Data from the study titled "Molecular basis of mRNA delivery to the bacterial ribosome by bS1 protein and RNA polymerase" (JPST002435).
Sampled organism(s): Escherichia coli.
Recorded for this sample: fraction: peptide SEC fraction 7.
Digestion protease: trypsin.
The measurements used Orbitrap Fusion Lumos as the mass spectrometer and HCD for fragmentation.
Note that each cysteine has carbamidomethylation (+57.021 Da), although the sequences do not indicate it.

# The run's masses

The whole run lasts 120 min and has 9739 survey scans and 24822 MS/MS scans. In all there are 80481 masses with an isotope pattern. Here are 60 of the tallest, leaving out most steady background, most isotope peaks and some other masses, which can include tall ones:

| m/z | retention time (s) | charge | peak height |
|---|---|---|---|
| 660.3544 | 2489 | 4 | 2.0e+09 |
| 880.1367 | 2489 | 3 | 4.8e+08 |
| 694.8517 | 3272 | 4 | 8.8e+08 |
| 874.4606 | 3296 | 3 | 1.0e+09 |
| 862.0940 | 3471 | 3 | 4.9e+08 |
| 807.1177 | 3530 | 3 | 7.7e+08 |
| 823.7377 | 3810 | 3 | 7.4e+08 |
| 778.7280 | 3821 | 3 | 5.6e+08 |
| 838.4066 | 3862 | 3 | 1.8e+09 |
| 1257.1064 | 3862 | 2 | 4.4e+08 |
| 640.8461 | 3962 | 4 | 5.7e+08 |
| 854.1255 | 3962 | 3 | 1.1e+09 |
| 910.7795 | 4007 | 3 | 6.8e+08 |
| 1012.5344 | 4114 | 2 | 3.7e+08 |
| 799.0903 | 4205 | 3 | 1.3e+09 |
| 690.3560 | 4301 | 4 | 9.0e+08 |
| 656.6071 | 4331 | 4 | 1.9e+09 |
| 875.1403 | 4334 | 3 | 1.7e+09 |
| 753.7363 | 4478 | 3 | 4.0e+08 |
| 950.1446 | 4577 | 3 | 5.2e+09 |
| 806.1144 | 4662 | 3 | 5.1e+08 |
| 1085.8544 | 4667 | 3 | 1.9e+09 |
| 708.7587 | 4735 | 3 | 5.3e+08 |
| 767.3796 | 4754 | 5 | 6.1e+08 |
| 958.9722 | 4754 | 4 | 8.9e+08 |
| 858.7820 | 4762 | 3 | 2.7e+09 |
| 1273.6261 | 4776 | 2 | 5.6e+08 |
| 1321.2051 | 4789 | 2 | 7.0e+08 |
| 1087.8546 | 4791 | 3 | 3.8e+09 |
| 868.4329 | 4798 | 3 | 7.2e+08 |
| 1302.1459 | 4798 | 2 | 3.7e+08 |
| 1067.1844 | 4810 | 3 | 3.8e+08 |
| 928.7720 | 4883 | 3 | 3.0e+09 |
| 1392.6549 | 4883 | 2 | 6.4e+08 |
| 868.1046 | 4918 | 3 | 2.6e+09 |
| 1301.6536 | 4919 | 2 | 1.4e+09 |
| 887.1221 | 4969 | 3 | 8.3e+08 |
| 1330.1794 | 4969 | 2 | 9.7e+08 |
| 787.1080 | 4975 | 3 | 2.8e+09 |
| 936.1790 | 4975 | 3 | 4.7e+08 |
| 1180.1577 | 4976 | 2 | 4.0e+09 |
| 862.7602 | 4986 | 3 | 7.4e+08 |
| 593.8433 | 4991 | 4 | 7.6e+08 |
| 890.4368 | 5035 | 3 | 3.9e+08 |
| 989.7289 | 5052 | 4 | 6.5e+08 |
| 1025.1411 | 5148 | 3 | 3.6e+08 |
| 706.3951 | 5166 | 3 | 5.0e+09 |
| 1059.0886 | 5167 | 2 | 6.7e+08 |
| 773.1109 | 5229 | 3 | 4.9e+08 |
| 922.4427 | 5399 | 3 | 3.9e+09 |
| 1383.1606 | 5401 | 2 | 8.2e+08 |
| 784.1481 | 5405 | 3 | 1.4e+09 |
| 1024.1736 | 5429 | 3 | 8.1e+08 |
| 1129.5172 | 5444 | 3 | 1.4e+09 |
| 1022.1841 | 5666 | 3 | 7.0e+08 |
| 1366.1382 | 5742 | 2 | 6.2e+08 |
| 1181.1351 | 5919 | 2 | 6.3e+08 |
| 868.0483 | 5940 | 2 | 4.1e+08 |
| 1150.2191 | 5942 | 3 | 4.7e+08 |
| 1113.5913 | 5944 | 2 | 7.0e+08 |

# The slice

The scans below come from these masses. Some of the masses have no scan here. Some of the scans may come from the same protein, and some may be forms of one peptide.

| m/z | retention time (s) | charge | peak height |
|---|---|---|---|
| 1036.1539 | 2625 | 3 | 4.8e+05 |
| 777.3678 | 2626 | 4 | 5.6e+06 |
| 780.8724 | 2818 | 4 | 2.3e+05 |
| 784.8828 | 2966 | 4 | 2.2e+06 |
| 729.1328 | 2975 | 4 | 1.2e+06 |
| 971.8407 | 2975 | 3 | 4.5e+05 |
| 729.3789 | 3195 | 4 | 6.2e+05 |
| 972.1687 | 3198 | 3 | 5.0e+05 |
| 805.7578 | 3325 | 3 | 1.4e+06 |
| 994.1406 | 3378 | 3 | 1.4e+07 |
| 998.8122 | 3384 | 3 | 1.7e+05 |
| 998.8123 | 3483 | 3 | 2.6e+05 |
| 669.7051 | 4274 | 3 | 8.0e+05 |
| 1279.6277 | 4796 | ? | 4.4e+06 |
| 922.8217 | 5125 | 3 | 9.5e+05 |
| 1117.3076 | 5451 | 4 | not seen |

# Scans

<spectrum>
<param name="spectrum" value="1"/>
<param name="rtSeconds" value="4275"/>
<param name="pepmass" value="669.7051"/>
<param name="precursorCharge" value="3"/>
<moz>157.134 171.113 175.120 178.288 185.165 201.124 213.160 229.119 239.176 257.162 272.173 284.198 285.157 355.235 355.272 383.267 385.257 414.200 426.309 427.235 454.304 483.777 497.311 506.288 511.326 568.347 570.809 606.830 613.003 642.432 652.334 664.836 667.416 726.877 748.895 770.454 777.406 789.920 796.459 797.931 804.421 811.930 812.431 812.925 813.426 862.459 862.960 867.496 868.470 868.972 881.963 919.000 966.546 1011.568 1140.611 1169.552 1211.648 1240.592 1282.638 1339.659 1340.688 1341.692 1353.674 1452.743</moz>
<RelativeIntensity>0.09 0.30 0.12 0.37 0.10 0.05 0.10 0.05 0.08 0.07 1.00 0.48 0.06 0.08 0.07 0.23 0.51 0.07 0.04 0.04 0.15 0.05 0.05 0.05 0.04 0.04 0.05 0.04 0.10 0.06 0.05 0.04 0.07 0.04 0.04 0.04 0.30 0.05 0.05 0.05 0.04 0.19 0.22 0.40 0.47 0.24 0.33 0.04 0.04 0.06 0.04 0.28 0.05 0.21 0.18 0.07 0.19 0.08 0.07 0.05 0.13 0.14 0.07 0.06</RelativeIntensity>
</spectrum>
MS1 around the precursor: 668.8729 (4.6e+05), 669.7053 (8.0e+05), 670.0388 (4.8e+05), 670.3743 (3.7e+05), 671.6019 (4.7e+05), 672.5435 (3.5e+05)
Annotation:
171.113: b2
284.198: b3
355.235: b4
414.200: internal-DNAL
426.309: a5
454.304: b5
570.809: y9(2+)
613.003: y16(3+)
777.406: y13(2+)
862.459: y15(2+)
862.960: y15(2+)+i
867.496: b9
919.000: y16(2+)
1140.611: y9
1341.692: b13
Shortlist:
  VAIAVDNALAYQ(-nh3)EIHRLK | long shot
Source protein: Formate hydrogenlyase transcriptional activator FhlA (fhlA, P19323), if the peptide is right

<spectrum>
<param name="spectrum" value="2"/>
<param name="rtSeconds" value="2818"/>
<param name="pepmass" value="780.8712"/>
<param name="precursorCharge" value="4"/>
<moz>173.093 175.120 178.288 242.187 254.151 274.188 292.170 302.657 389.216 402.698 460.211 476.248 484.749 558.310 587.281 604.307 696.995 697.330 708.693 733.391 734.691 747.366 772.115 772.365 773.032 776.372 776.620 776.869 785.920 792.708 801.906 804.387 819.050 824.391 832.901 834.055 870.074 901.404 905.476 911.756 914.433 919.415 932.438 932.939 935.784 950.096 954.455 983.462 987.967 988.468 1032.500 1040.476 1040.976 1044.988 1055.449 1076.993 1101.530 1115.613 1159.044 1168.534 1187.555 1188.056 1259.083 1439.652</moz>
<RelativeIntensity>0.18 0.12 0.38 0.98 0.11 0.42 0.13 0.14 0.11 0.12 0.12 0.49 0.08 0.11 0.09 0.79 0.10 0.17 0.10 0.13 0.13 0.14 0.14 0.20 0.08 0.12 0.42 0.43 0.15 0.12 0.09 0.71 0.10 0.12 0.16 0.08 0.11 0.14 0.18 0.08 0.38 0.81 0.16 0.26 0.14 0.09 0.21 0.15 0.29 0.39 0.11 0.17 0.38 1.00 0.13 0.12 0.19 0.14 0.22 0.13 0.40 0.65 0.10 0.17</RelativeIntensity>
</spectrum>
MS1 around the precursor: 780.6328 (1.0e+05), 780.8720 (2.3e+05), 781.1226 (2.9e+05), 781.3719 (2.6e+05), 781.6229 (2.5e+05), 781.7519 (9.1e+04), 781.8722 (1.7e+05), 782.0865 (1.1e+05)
Annotation:
173.093: b2
175.120: y1
254.151: b3-H2O
274.188: y2
302.657: y5(2+)
389.216: y3
402.698: y7(2+)
460.211: y8(2+)
476.248: y4
484.749: b9(2+)
587.281: y5-NH3
604.307: y5
696.995: b18(3+)
697.330: b18(3+)+i
734.691: b19(3+)
747.366: y6
772.365: b7
773.032: b20(3+)
776.372: parent-H2O(4+)
776.620: parent-NH3(4+)
776.869: parent-NH3(4+)+i
804.387: y7
824.391: b15-NH3(2+)
832.901: b15(2+)
901.404: y8-H2O
914.433: b16(2+)
919.415: y8
954.455: y16(2+)
983.462: y25(3+)
987.967: b17(2+)
988.468: b17(2+)+i
1032.500: y9
1044.988: b18(2+)
1076.993: y18(2+)
1101.530: b19(2+)
1159.044: b20(2+)
1187.555: b21(2+)
1188.056: b21(2+)+i
1259.083: b22(2+)
1439.652: y12-NH3
Shortlist:
  ATVDKPCPVNMTNHVYFNLDGE(me)QSDVR | very likely
Source protein: Aldose 1-epimerase (galM, P0A9C3)

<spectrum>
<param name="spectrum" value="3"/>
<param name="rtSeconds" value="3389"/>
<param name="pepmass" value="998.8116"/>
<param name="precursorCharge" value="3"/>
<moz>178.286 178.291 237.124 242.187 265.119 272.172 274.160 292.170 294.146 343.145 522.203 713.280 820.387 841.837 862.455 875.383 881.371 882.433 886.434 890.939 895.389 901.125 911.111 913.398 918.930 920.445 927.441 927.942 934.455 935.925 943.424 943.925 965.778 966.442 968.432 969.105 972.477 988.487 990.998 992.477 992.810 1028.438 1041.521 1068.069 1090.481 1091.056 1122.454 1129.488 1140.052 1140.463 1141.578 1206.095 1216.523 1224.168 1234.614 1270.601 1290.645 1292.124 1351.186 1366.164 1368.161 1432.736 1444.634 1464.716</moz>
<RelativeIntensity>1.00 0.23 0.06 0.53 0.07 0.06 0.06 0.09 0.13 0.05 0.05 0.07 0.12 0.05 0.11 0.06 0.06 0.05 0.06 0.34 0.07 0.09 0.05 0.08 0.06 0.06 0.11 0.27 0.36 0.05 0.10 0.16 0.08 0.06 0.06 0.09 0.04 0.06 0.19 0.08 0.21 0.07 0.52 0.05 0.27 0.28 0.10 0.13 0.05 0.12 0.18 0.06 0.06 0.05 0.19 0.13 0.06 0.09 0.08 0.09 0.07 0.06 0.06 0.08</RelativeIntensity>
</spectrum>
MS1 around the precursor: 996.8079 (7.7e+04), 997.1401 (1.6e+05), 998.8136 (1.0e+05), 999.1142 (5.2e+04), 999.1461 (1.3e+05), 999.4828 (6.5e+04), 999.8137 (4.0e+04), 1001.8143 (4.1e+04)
Annotation:
237.124: a2
265.119: b2
713.280: b6
820.387: y8
882.433: y17-NH3(2+)
890.939: y17(2+)
895.389: b8-H2O
913.398: b8
934.455: y18(2+)
990.998: y19(2+)
992.810: parent-H2O(3+)
1041.521: y20(2+)
1091.056: y21(2+)
1141.578: y22(2+)
1206.095: y23(2+)
1234.614: y24(2+)
1292.124: y25(2+)
Shortlist:
  YTFDGETVTLSPSQGVNQLHGGPE(me)GFDK | long shot
  YTFDGETVTLSPSQGVNQLHGGPEGFD(me)K | long shot
The doubt is over which residue is modified.
Source protein: Aldose 1-epimerase (galM, P0A9C3), if the peptide is right

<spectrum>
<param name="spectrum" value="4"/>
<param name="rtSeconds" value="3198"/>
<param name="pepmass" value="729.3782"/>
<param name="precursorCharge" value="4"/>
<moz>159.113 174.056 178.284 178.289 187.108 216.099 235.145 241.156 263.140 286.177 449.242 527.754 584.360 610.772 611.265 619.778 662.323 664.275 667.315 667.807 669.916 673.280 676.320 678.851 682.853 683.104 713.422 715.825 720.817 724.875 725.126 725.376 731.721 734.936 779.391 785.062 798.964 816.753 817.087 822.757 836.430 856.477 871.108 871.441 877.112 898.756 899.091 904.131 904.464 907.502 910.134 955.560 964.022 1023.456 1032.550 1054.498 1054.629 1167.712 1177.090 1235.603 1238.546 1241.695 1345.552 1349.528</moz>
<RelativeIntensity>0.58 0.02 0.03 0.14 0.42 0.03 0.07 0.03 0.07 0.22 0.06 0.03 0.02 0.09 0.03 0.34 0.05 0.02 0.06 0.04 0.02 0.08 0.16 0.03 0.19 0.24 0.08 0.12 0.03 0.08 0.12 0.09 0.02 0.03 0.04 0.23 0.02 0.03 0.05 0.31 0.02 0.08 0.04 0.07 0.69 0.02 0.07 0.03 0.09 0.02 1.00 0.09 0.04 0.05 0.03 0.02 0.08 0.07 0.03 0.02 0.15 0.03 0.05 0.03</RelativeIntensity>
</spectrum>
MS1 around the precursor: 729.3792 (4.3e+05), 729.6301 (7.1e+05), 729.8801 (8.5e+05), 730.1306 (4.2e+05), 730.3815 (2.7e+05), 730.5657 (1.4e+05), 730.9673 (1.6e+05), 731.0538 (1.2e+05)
Annotation:
159.113: a2
187.108: b2
216.099: internal-NT
235.145: internal-VY-CO
263.140: internal-VY
286.177: b3
449.242: b4
584.360: y10(2+)
682.853: y24(4+)
683.104: y24(4+)+i
713.422: y6
724.875: parent-H2O(4+)
725.126: parent-NH3(4+)
725.376: parent-NH3(4+)+i
731.721: y20(3+)
734.936: y13(2+)
785.062: y21(3+)
798.964: y15(2+)
822.757: y22(3+)
856.477: y16(2+)
877.112: y23(3+)
910.134: y24(3+)
955.560: y8
964.022: y18(2+)
1032.550: y19(2+)
1054.629: y9
1167.712: y10
1177.090: y21(2+)
Shortlist:
  SVVYICEHNTN(deam)GAMGIIVNKPLENLK | very likely
Source protein: UPF0301 protein YqgE (yqgE, Q8XCW1)

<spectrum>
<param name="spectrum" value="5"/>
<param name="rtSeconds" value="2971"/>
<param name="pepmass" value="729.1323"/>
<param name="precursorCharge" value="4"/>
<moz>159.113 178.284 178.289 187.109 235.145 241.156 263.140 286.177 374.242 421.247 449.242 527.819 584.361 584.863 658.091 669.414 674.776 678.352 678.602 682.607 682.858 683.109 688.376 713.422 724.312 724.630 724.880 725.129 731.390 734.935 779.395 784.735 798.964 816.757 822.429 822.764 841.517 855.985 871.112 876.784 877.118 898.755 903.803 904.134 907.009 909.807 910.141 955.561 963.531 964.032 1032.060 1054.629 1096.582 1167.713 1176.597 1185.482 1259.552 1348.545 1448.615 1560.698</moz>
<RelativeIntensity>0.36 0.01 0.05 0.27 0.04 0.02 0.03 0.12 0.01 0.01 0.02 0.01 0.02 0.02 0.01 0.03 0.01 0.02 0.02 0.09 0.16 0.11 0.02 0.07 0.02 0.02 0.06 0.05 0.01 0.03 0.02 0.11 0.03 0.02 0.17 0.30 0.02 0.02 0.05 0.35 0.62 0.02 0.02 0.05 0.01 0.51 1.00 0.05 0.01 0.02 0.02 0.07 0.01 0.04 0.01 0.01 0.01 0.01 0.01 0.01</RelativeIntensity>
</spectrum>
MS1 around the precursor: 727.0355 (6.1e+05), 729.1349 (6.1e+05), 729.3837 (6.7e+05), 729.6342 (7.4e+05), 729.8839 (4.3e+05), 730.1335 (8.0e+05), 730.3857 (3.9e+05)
Compared with scan 4, the neutral mass is about 0.98 Da lighter. Recurring here: that scan's b4, y6, y8, y9, y10, y10(2+), y13(2+) and y15(2+). Shifted by that mass, divided by the ion's charge: that scan's y16(2+) to 855.985, y18(2+) to 963.531, y19(2+) to 1032.060, y20(3+) to 731.390, y21(2+) to 1176.597.
Annotation:
159.113: a2
187.109: b2
235.145: internal-VY-CO
263.140: internal-VY
286.177: b3
374.242: y3
421.247: a4
449.242: b4
527.819: y9(2+)
584.361: y10(2+)
584.863: y10(2+)+i
669.414: y12(2+)
682.607: y24(4+)
682.858: y24(4+)+i
683.109: y24(4+)+2i
688.376: y19(3+)
713.422: y6
724.630: parent-H2O(4+)
724.880: parent-NH3(4+)
725.129: parent-NH3(4+)+i
731.390: y20(3+)
734.935: y13(2+)
784.735: y21(3+)
798.964: y15(2+)
822.429: y22(3+)
822.764: y22(3+)+i
841.517: y7
855.985: y16(2+)
876.784: y23(3+)
877.118: y23(3+)+i
909.807: y24(3+)
910.141: y24(3+)+i
955.561: y8
963.531: y18(2+)
964.032: y18(2+)+i
1032.060: y19(2+)
1054.629: y9
1096.582: y20(2+)
1167.713: y10
1176.597: y21(2+)
Shortlist:
  SVVYICEHNTNGAMGIIVNKPLENLK | near certain
Source protein: UPF0301 protein YqgE (yqgE, Q8XCW1)

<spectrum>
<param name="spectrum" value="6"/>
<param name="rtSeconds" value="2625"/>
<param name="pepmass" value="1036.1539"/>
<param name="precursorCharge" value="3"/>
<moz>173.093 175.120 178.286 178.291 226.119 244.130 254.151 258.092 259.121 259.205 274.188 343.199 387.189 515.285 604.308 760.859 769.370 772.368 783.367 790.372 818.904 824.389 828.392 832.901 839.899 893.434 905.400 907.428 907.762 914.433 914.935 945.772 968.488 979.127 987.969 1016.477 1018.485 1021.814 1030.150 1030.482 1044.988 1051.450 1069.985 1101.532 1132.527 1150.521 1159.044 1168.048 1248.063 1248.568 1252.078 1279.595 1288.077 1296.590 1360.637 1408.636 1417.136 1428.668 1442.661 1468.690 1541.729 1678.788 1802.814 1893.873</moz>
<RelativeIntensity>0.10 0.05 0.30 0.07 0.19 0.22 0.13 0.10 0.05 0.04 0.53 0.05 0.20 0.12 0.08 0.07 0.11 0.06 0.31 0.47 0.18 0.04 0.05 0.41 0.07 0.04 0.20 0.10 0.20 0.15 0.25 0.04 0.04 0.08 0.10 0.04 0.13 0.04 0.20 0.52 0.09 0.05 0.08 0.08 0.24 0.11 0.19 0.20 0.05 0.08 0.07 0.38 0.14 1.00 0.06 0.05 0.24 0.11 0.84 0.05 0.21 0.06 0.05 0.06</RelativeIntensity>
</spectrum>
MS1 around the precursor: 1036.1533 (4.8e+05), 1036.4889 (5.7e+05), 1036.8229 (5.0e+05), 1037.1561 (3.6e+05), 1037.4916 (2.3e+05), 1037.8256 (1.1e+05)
Relative to scan 2, the neutral mass is about 14.02 Da lighter. The peaks in common include scan 2's b16(2+), b17(2+), b18(2+), b19(2+), b20(2+), y1, y2 and y5. Shifted by that mass, divided by the ion's charge: scan 2's b22(2+) to 1252.078, y7 to 790.372, y8 to 905.400, y9 to 1018.485, y18(2+) to 1069.985.
Annotation:
173.093: b2
175.120: y1
244.130: internal-DK
254.151: b3-H2O
258.092: internal-PC
274.188: y2
343.199: internal-VDK
387.189: b4
515.285: b5
604.308: y5
772.368: b7
783.367: b14(2+)
790.372: y7
824.389: b15-NH3(2+)
832.901: b15(2+)
839.899: y14(2+)
905.400: y8
914.433: b16(2+)
914.935: b16(2+)+i
945.772: y24(3+)
968.488: b9
987.969: b17(2+)
1018.485: y9
1030.150: parent-H2O(3+)
1030.482: parent-NH3(3+)
1044.988: b18(2+)
1069.985: y18(2+)
1101.532: b19(2+)
1132.527: y10
1159.044: b20(2+)
1168.048: y20(2+)
1248.063: y21(2+)
1248.568: y21(2+)+i
1252.078: b22(2+)
1279.595: y11
1288.077: y22-NH3(2+)
1296.590: y22(2+)
1360.637: y23(2+)
1408.636: b25-NH3(2+)
1417.136: b25(2+)
1428.668: b13
1442.661: y12
1541.729: y13
1678.788: y14
1893.873: y16
Shortlist:
  ATVDKPCPVNMTNHVYFNLDGEQSDVR | near certain
Source protein: Aldose 1-epimerase (galM, P0A9C3)

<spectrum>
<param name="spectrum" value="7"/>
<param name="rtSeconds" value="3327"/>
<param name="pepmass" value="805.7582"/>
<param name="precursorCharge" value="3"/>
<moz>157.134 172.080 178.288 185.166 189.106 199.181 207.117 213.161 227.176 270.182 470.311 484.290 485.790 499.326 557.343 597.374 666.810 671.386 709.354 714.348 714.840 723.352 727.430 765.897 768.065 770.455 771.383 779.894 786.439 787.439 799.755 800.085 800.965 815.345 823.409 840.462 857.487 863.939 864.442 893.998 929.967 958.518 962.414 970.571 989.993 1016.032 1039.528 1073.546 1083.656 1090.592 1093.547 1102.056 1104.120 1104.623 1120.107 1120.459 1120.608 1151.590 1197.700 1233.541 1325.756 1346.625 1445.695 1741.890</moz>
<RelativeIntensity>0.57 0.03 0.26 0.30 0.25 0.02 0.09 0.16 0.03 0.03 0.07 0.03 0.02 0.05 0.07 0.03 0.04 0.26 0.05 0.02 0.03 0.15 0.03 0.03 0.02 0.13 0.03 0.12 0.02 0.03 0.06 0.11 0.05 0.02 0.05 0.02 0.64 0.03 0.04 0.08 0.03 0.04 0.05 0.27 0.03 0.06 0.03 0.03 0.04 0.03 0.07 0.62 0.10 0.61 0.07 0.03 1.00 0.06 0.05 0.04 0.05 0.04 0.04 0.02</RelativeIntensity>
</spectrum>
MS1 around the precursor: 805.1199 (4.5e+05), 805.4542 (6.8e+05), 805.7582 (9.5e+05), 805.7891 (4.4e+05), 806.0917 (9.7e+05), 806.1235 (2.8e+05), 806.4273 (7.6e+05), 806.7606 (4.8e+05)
Annotation:
185.166: a2
199.181: internal-LI-CO
213.161: b2
227.176: internal-LI
270.182: b3
470.311: y4
484.290: internal-KQNL
485.790: y9(2+)
557.343: y5
666.810: b12(2+)
671.386: y6
714.348: b13-H2O(2+)
714.840: b13-NH3(2+)
723.352: b13(2+)
727.430: y13(2+)
768.065: y21(3+)
770.455: y7
771.383: b14-NH3(2+)
779.894: b14(2+)
799.755: parent-H2O(3+)
800.085: parent-NH3(3+)
800.965: y14(2+)
815.345: b8
823.409: b15(2+)
840.462: y8-NH3
857.487: y8
863.939: b16-H2O(2+)
864.442: b16-H2O(2+)+i
893.998: y16(2+)
929.967: b17(2+)
958.518: y17(2+)
962.414: b9
970.571: y9
1016.032: y18(2+)
1073.546: y19(2+)
1083.656: y10
1093.547: y20-NH3(2+)
1102.056: y20(2+)
1151.590: y21(2+)
1197.700: y11
1325.756: y12
1445.695: b13
Shortlist:
  IVGDDEADFKQNLISVNSPIAR(me) | very likely
Source protein: Transcription elongation factor GreA (greA, P0A6W7)

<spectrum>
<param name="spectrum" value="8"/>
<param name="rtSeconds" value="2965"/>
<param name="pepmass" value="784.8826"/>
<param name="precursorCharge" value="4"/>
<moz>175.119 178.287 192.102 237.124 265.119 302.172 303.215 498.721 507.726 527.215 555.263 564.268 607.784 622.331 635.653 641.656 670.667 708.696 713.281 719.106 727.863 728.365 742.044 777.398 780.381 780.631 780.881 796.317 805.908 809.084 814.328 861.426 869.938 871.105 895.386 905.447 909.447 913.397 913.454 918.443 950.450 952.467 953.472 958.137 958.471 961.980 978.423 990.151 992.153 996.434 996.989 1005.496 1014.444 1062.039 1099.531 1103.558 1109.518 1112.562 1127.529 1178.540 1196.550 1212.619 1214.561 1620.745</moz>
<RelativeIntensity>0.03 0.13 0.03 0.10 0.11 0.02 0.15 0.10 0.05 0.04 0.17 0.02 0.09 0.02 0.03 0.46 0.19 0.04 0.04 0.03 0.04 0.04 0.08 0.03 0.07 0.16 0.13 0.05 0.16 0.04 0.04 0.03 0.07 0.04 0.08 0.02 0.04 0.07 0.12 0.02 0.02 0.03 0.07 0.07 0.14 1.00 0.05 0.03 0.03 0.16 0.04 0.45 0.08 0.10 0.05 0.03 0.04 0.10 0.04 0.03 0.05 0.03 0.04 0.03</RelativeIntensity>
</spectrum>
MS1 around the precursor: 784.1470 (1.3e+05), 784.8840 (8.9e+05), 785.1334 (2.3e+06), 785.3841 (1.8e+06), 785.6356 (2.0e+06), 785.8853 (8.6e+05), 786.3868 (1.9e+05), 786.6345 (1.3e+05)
Annotation:
175.119: y1
237.124: a2
265.119: b2
302.172: internal-TVT
303.215: y2
527.215: b4
622.331: y5
641.656: y18(3+)
670.667: y19(3+)
713.281: b6
727.863: y13(2+)
728.365: y13(2+)+i
742.044: y21(3+)
777.398: y14(2+)
780.381: parent-H2O(4+)
780.631: parent-NH3(4+)
780.881: parent-NH3(4+)+i
796.317: b7-H2O
805.908: y15(2+)
814.328: b7
861.426: y16-NH3(2+)
869.938: y16(2+)
895.386: b8-H2O
905.447: y8
913.397: b8
913.454: y17(2+)
953.472: y18-NH3(2+)
958.137: y27(3+)
958.471: y27(3+)+i
961.980: y18(2+)
996.434: b9-H2O
996.989: y19-NH3(2+)
1005.496: y19(2+)
1014.444: b9
1062.039: y20(2+)
1099.531: y10
1103.558: y21-H2O(2+)
1109.518: b10-H2O
1112.562: y21(2+)
1127.529: b10
1196.550: b11-H2O
1212.619: y11
1214.561: b11
Shortlist:
  YTFDGETVTLSPSQGVNQLHGGPEGFDKR | near certain
Source protein: Aldose 1-epimerase (galM, P0A9C3)

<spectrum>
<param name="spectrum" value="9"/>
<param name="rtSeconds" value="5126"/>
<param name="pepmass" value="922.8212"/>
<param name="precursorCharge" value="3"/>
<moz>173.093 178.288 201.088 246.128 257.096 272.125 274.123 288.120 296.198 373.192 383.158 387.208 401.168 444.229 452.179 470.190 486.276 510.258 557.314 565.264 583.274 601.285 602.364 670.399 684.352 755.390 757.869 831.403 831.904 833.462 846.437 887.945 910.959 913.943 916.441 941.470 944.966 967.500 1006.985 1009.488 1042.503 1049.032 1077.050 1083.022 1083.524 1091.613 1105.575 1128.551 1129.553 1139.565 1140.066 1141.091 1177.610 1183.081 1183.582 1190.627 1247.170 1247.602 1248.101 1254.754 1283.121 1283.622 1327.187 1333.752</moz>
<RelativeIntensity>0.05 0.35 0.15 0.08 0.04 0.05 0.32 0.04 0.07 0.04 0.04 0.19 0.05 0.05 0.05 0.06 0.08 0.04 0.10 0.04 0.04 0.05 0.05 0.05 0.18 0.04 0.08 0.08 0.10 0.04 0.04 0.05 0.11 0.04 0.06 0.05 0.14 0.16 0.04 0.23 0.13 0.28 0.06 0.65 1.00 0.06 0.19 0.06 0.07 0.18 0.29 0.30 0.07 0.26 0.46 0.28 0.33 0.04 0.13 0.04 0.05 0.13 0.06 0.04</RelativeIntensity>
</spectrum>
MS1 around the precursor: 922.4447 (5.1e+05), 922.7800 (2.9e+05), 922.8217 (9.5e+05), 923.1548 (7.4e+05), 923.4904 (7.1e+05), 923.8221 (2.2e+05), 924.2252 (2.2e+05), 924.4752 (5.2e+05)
Annotation:
246.128: a2
274.123: b2
373.192: internal-CIV
387.208: b3
444.229: internal-CIVA
486.276: b4
510.258: y4
557.314: b5
670.399: b6
833.462: b7
846.437: y16(2+)
910.959: y17(2+)
967.500: y18(2+)
1049.032: y19(2+)
1091.613: y10
1105.575: y20(2+)
1141.091: y21(2+)
1190.627: y22(2+)
1247.170: y23(2+)
1327.187: y24(2+)
1333.752: y13
Shortlist:
  ICIVALYLEQDDGGKGILNALYEAK | near certain
Source protein: CDP-diacylglycerol--serine O-phosphatidyltransferase PssA (pssA, P23830)

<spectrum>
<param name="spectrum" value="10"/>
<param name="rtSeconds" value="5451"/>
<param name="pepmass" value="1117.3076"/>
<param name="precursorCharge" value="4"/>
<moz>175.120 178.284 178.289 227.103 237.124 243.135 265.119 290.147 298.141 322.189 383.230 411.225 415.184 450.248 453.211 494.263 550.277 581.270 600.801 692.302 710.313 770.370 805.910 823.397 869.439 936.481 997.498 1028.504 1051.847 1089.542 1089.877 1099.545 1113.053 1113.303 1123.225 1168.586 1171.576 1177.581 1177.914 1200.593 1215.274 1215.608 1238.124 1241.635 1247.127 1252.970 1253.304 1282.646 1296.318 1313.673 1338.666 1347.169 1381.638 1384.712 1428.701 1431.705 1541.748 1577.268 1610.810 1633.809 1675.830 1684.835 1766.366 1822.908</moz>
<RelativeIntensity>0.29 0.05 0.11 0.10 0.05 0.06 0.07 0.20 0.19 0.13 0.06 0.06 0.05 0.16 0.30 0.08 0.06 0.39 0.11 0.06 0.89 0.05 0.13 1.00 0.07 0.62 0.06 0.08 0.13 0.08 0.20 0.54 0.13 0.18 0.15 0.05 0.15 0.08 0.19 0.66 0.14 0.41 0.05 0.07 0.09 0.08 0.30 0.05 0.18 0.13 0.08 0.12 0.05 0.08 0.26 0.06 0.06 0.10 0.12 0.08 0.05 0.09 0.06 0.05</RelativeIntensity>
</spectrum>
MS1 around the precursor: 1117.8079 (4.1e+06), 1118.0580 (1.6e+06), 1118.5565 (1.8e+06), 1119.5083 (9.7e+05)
Annotation: no ion series assigned
Shortlist: unassigned

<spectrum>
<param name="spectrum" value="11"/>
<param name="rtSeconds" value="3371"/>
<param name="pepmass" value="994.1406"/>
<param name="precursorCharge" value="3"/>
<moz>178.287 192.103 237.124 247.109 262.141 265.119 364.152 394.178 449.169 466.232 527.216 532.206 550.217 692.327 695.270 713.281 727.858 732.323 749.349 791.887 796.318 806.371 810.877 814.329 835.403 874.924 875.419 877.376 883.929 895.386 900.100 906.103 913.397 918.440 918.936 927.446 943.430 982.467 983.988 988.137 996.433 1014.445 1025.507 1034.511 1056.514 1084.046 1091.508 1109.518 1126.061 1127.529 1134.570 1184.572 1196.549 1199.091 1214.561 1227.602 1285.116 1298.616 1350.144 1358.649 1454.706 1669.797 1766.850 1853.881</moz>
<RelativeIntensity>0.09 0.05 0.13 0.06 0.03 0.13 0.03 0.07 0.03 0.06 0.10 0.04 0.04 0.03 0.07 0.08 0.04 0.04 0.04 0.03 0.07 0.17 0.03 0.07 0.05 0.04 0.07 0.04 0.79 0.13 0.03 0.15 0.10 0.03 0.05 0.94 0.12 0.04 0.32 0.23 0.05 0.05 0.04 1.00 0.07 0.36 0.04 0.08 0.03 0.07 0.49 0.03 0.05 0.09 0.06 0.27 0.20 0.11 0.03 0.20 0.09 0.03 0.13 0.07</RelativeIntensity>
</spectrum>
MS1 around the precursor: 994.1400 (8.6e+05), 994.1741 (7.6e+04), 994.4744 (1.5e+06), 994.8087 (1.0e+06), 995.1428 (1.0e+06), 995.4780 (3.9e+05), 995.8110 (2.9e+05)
Compared with scan 8, this peptide measures about 156.10 Da lighter. The peaks in common include scan 8's b2, b4, b6, b7, b8, b9, b10 and b11. Moved by the same mass, divided by the ion's charge: scan 8's y5 to 466.232 (y4 here), y8 to 749.349 (y7 here), y10 to 943.430 (y9 here), y11 to 1056.514 (y10 here), y15(2+) to 727.858 (y14(2+) here).
Annotation:
237.124: a2
247.109: b2-H2O
262.141: y2
265.119: b2
364.152: internal-TFD
394.178: b3-H2O
449.169: internal-FDGE
466.232: y4
527.216: b4
692.327: y6
695.270: b6-H2O
713.281: b6
727.858: y14(2+)
732.323: y7-NH3
749.349: y7
791.887: y15(2+)
796.318: b7-H2O
806.371: y8
814.329: b7
835.403: y16(2+)
874.924: y17-H2O(2+)
875.419: y17-NH3(2+)
883.929: y17(2+)
895.386: b8-H2O
906.103: y26(3+)
913.397: b8
918.440: y18-H2O(2+)
918.936: y18-NH3(2+)
927.446: y18(2+)
943.430: y9
983.988: y19(2+)
988.137: parent-H2O(3+)
996.433: b9-H2O
1014.445: b9
1025.507: y20-H2O(2+)
1034.511: y20(2+)
1056.514: y10
1084.046: y21(2+)
1109.518: b10-H2O
1126.061: y22-NH3(2+)
1127.529: b10
1134.570: y22(2+)
1184.572: y11
1196.549: b11-H2O
1199.091: y23(2+)
1214.561: b11
1227.602: y24(2+)
1285.116: y25(2+)
1298.616: y12
1350.144: y26-NH3(2+)
1358.649: y26(2+)
1454.706: y14
1669.797: y16
1766.850: y17
1853.881: y18
Shortlist:
  YTFDGETVTLSPSQGVNQLHGGPEGFDK | near certain
Source protein: Aldose 1-epimerase (galM, P0A9C3)

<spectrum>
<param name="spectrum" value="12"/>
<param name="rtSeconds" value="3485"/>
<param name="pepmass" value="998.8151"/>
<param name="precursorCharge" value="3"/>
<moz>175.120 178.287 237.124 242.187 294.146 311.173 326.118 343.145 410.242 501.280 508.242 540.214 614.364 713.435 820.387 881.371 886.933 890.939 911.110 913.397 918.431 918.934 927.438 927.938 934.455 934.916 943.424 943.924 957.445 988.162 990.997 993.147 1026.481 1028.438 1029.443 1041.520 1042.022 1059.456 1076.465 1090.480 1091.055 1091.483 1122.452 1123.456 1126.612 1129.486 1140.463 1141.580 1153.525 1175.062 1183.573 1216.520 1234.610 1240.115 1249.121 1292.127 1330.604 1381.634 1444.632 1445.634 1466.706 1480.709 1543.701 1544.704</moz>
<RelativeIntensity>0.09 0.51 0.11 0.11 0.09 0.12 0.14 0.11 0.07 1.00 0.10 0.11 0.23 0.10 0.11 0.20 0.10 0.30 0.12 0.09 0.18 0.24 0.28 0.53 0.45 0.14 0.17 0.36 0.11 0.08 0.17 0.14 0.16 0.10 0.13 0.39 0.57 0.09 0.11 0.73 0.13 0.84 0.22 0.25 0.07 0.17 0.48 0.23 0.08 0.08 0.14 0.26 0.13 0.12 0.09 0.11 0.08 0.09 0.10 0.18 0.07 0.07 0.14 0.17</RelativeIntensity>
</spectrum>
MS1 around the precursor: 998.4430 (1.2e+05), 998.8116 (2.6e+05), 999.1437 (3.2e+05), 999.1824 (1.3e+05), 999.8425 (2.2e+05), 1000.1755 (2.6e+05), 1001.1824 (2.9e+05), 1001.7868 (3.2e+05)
Annotation: no ion series assigned
Shortlist: no reliable match

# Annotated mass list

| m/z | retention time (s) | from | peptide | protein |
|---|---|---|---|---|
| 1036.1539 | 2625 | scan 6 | ATVDKPCPVNMTNHVYFNLDGEQSDVR | galM |
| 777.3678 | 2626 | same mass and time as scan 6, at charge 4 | ATVDKPCPVNMTNHVYFNLDGEQSDVR | galM |
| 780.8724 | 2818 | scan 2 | ATVDKPCPVNMTNHVYFNLDGE(me)QSDVR | galM |
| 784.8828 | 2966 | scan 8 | YTFDGETVTLSPSQGVNQLHGGPEGFDKR | galM |
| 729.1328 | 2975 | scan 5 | SVVYICEHNTNGAMGIIVNKPLENLK | yqgE |
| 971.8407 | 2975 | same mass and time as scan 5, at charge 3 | SVVYICEHNTNGAMGIIVNKPLENLK | yqgE |
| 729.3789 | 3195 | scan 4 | SVVYICEHNTN(deam)GAMGIIVNKPLENLK | yqgE |
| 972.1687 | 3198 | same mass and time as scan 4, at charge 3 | SVVYICEHNTN(deam)GAMGIIVNKPLENLK | yqgE |
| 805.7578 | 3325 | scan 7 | IVGDDEADFKQNLISVNSPIAR(me) | greA |
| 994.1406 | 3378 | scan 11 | YTFDGETVTLSPSQGVNQLHGGPEGFDK | galM |
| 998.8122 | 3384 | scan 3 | YTFDGETVTLSPSQGVNQLHGGPE(me)GFDK (only a guess) | galM, if the peptide is right |
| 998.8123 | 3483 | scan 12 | unknown | - |
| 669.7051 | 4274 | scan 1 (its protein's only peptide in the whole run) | VAIAVDNALAYQ(-nh3)EIHRLK (only a guess) | fhlA, if the peptide is right (rests on one peptide) |
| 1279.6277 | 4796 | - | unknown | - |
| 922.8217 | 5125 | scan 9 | ICIVALYLEQDDGGKGILNALYEAK | pssA |
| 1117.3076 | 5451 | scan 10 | unknown | - |

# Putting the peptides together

- Scans 2, 6, 8 and 11: 3 peptides of Aldose 1-epimerase (galM, P0A9C3). These scans cover residues 85-113 and 162-188 of its 346 residues. Scan 3 may belong here too.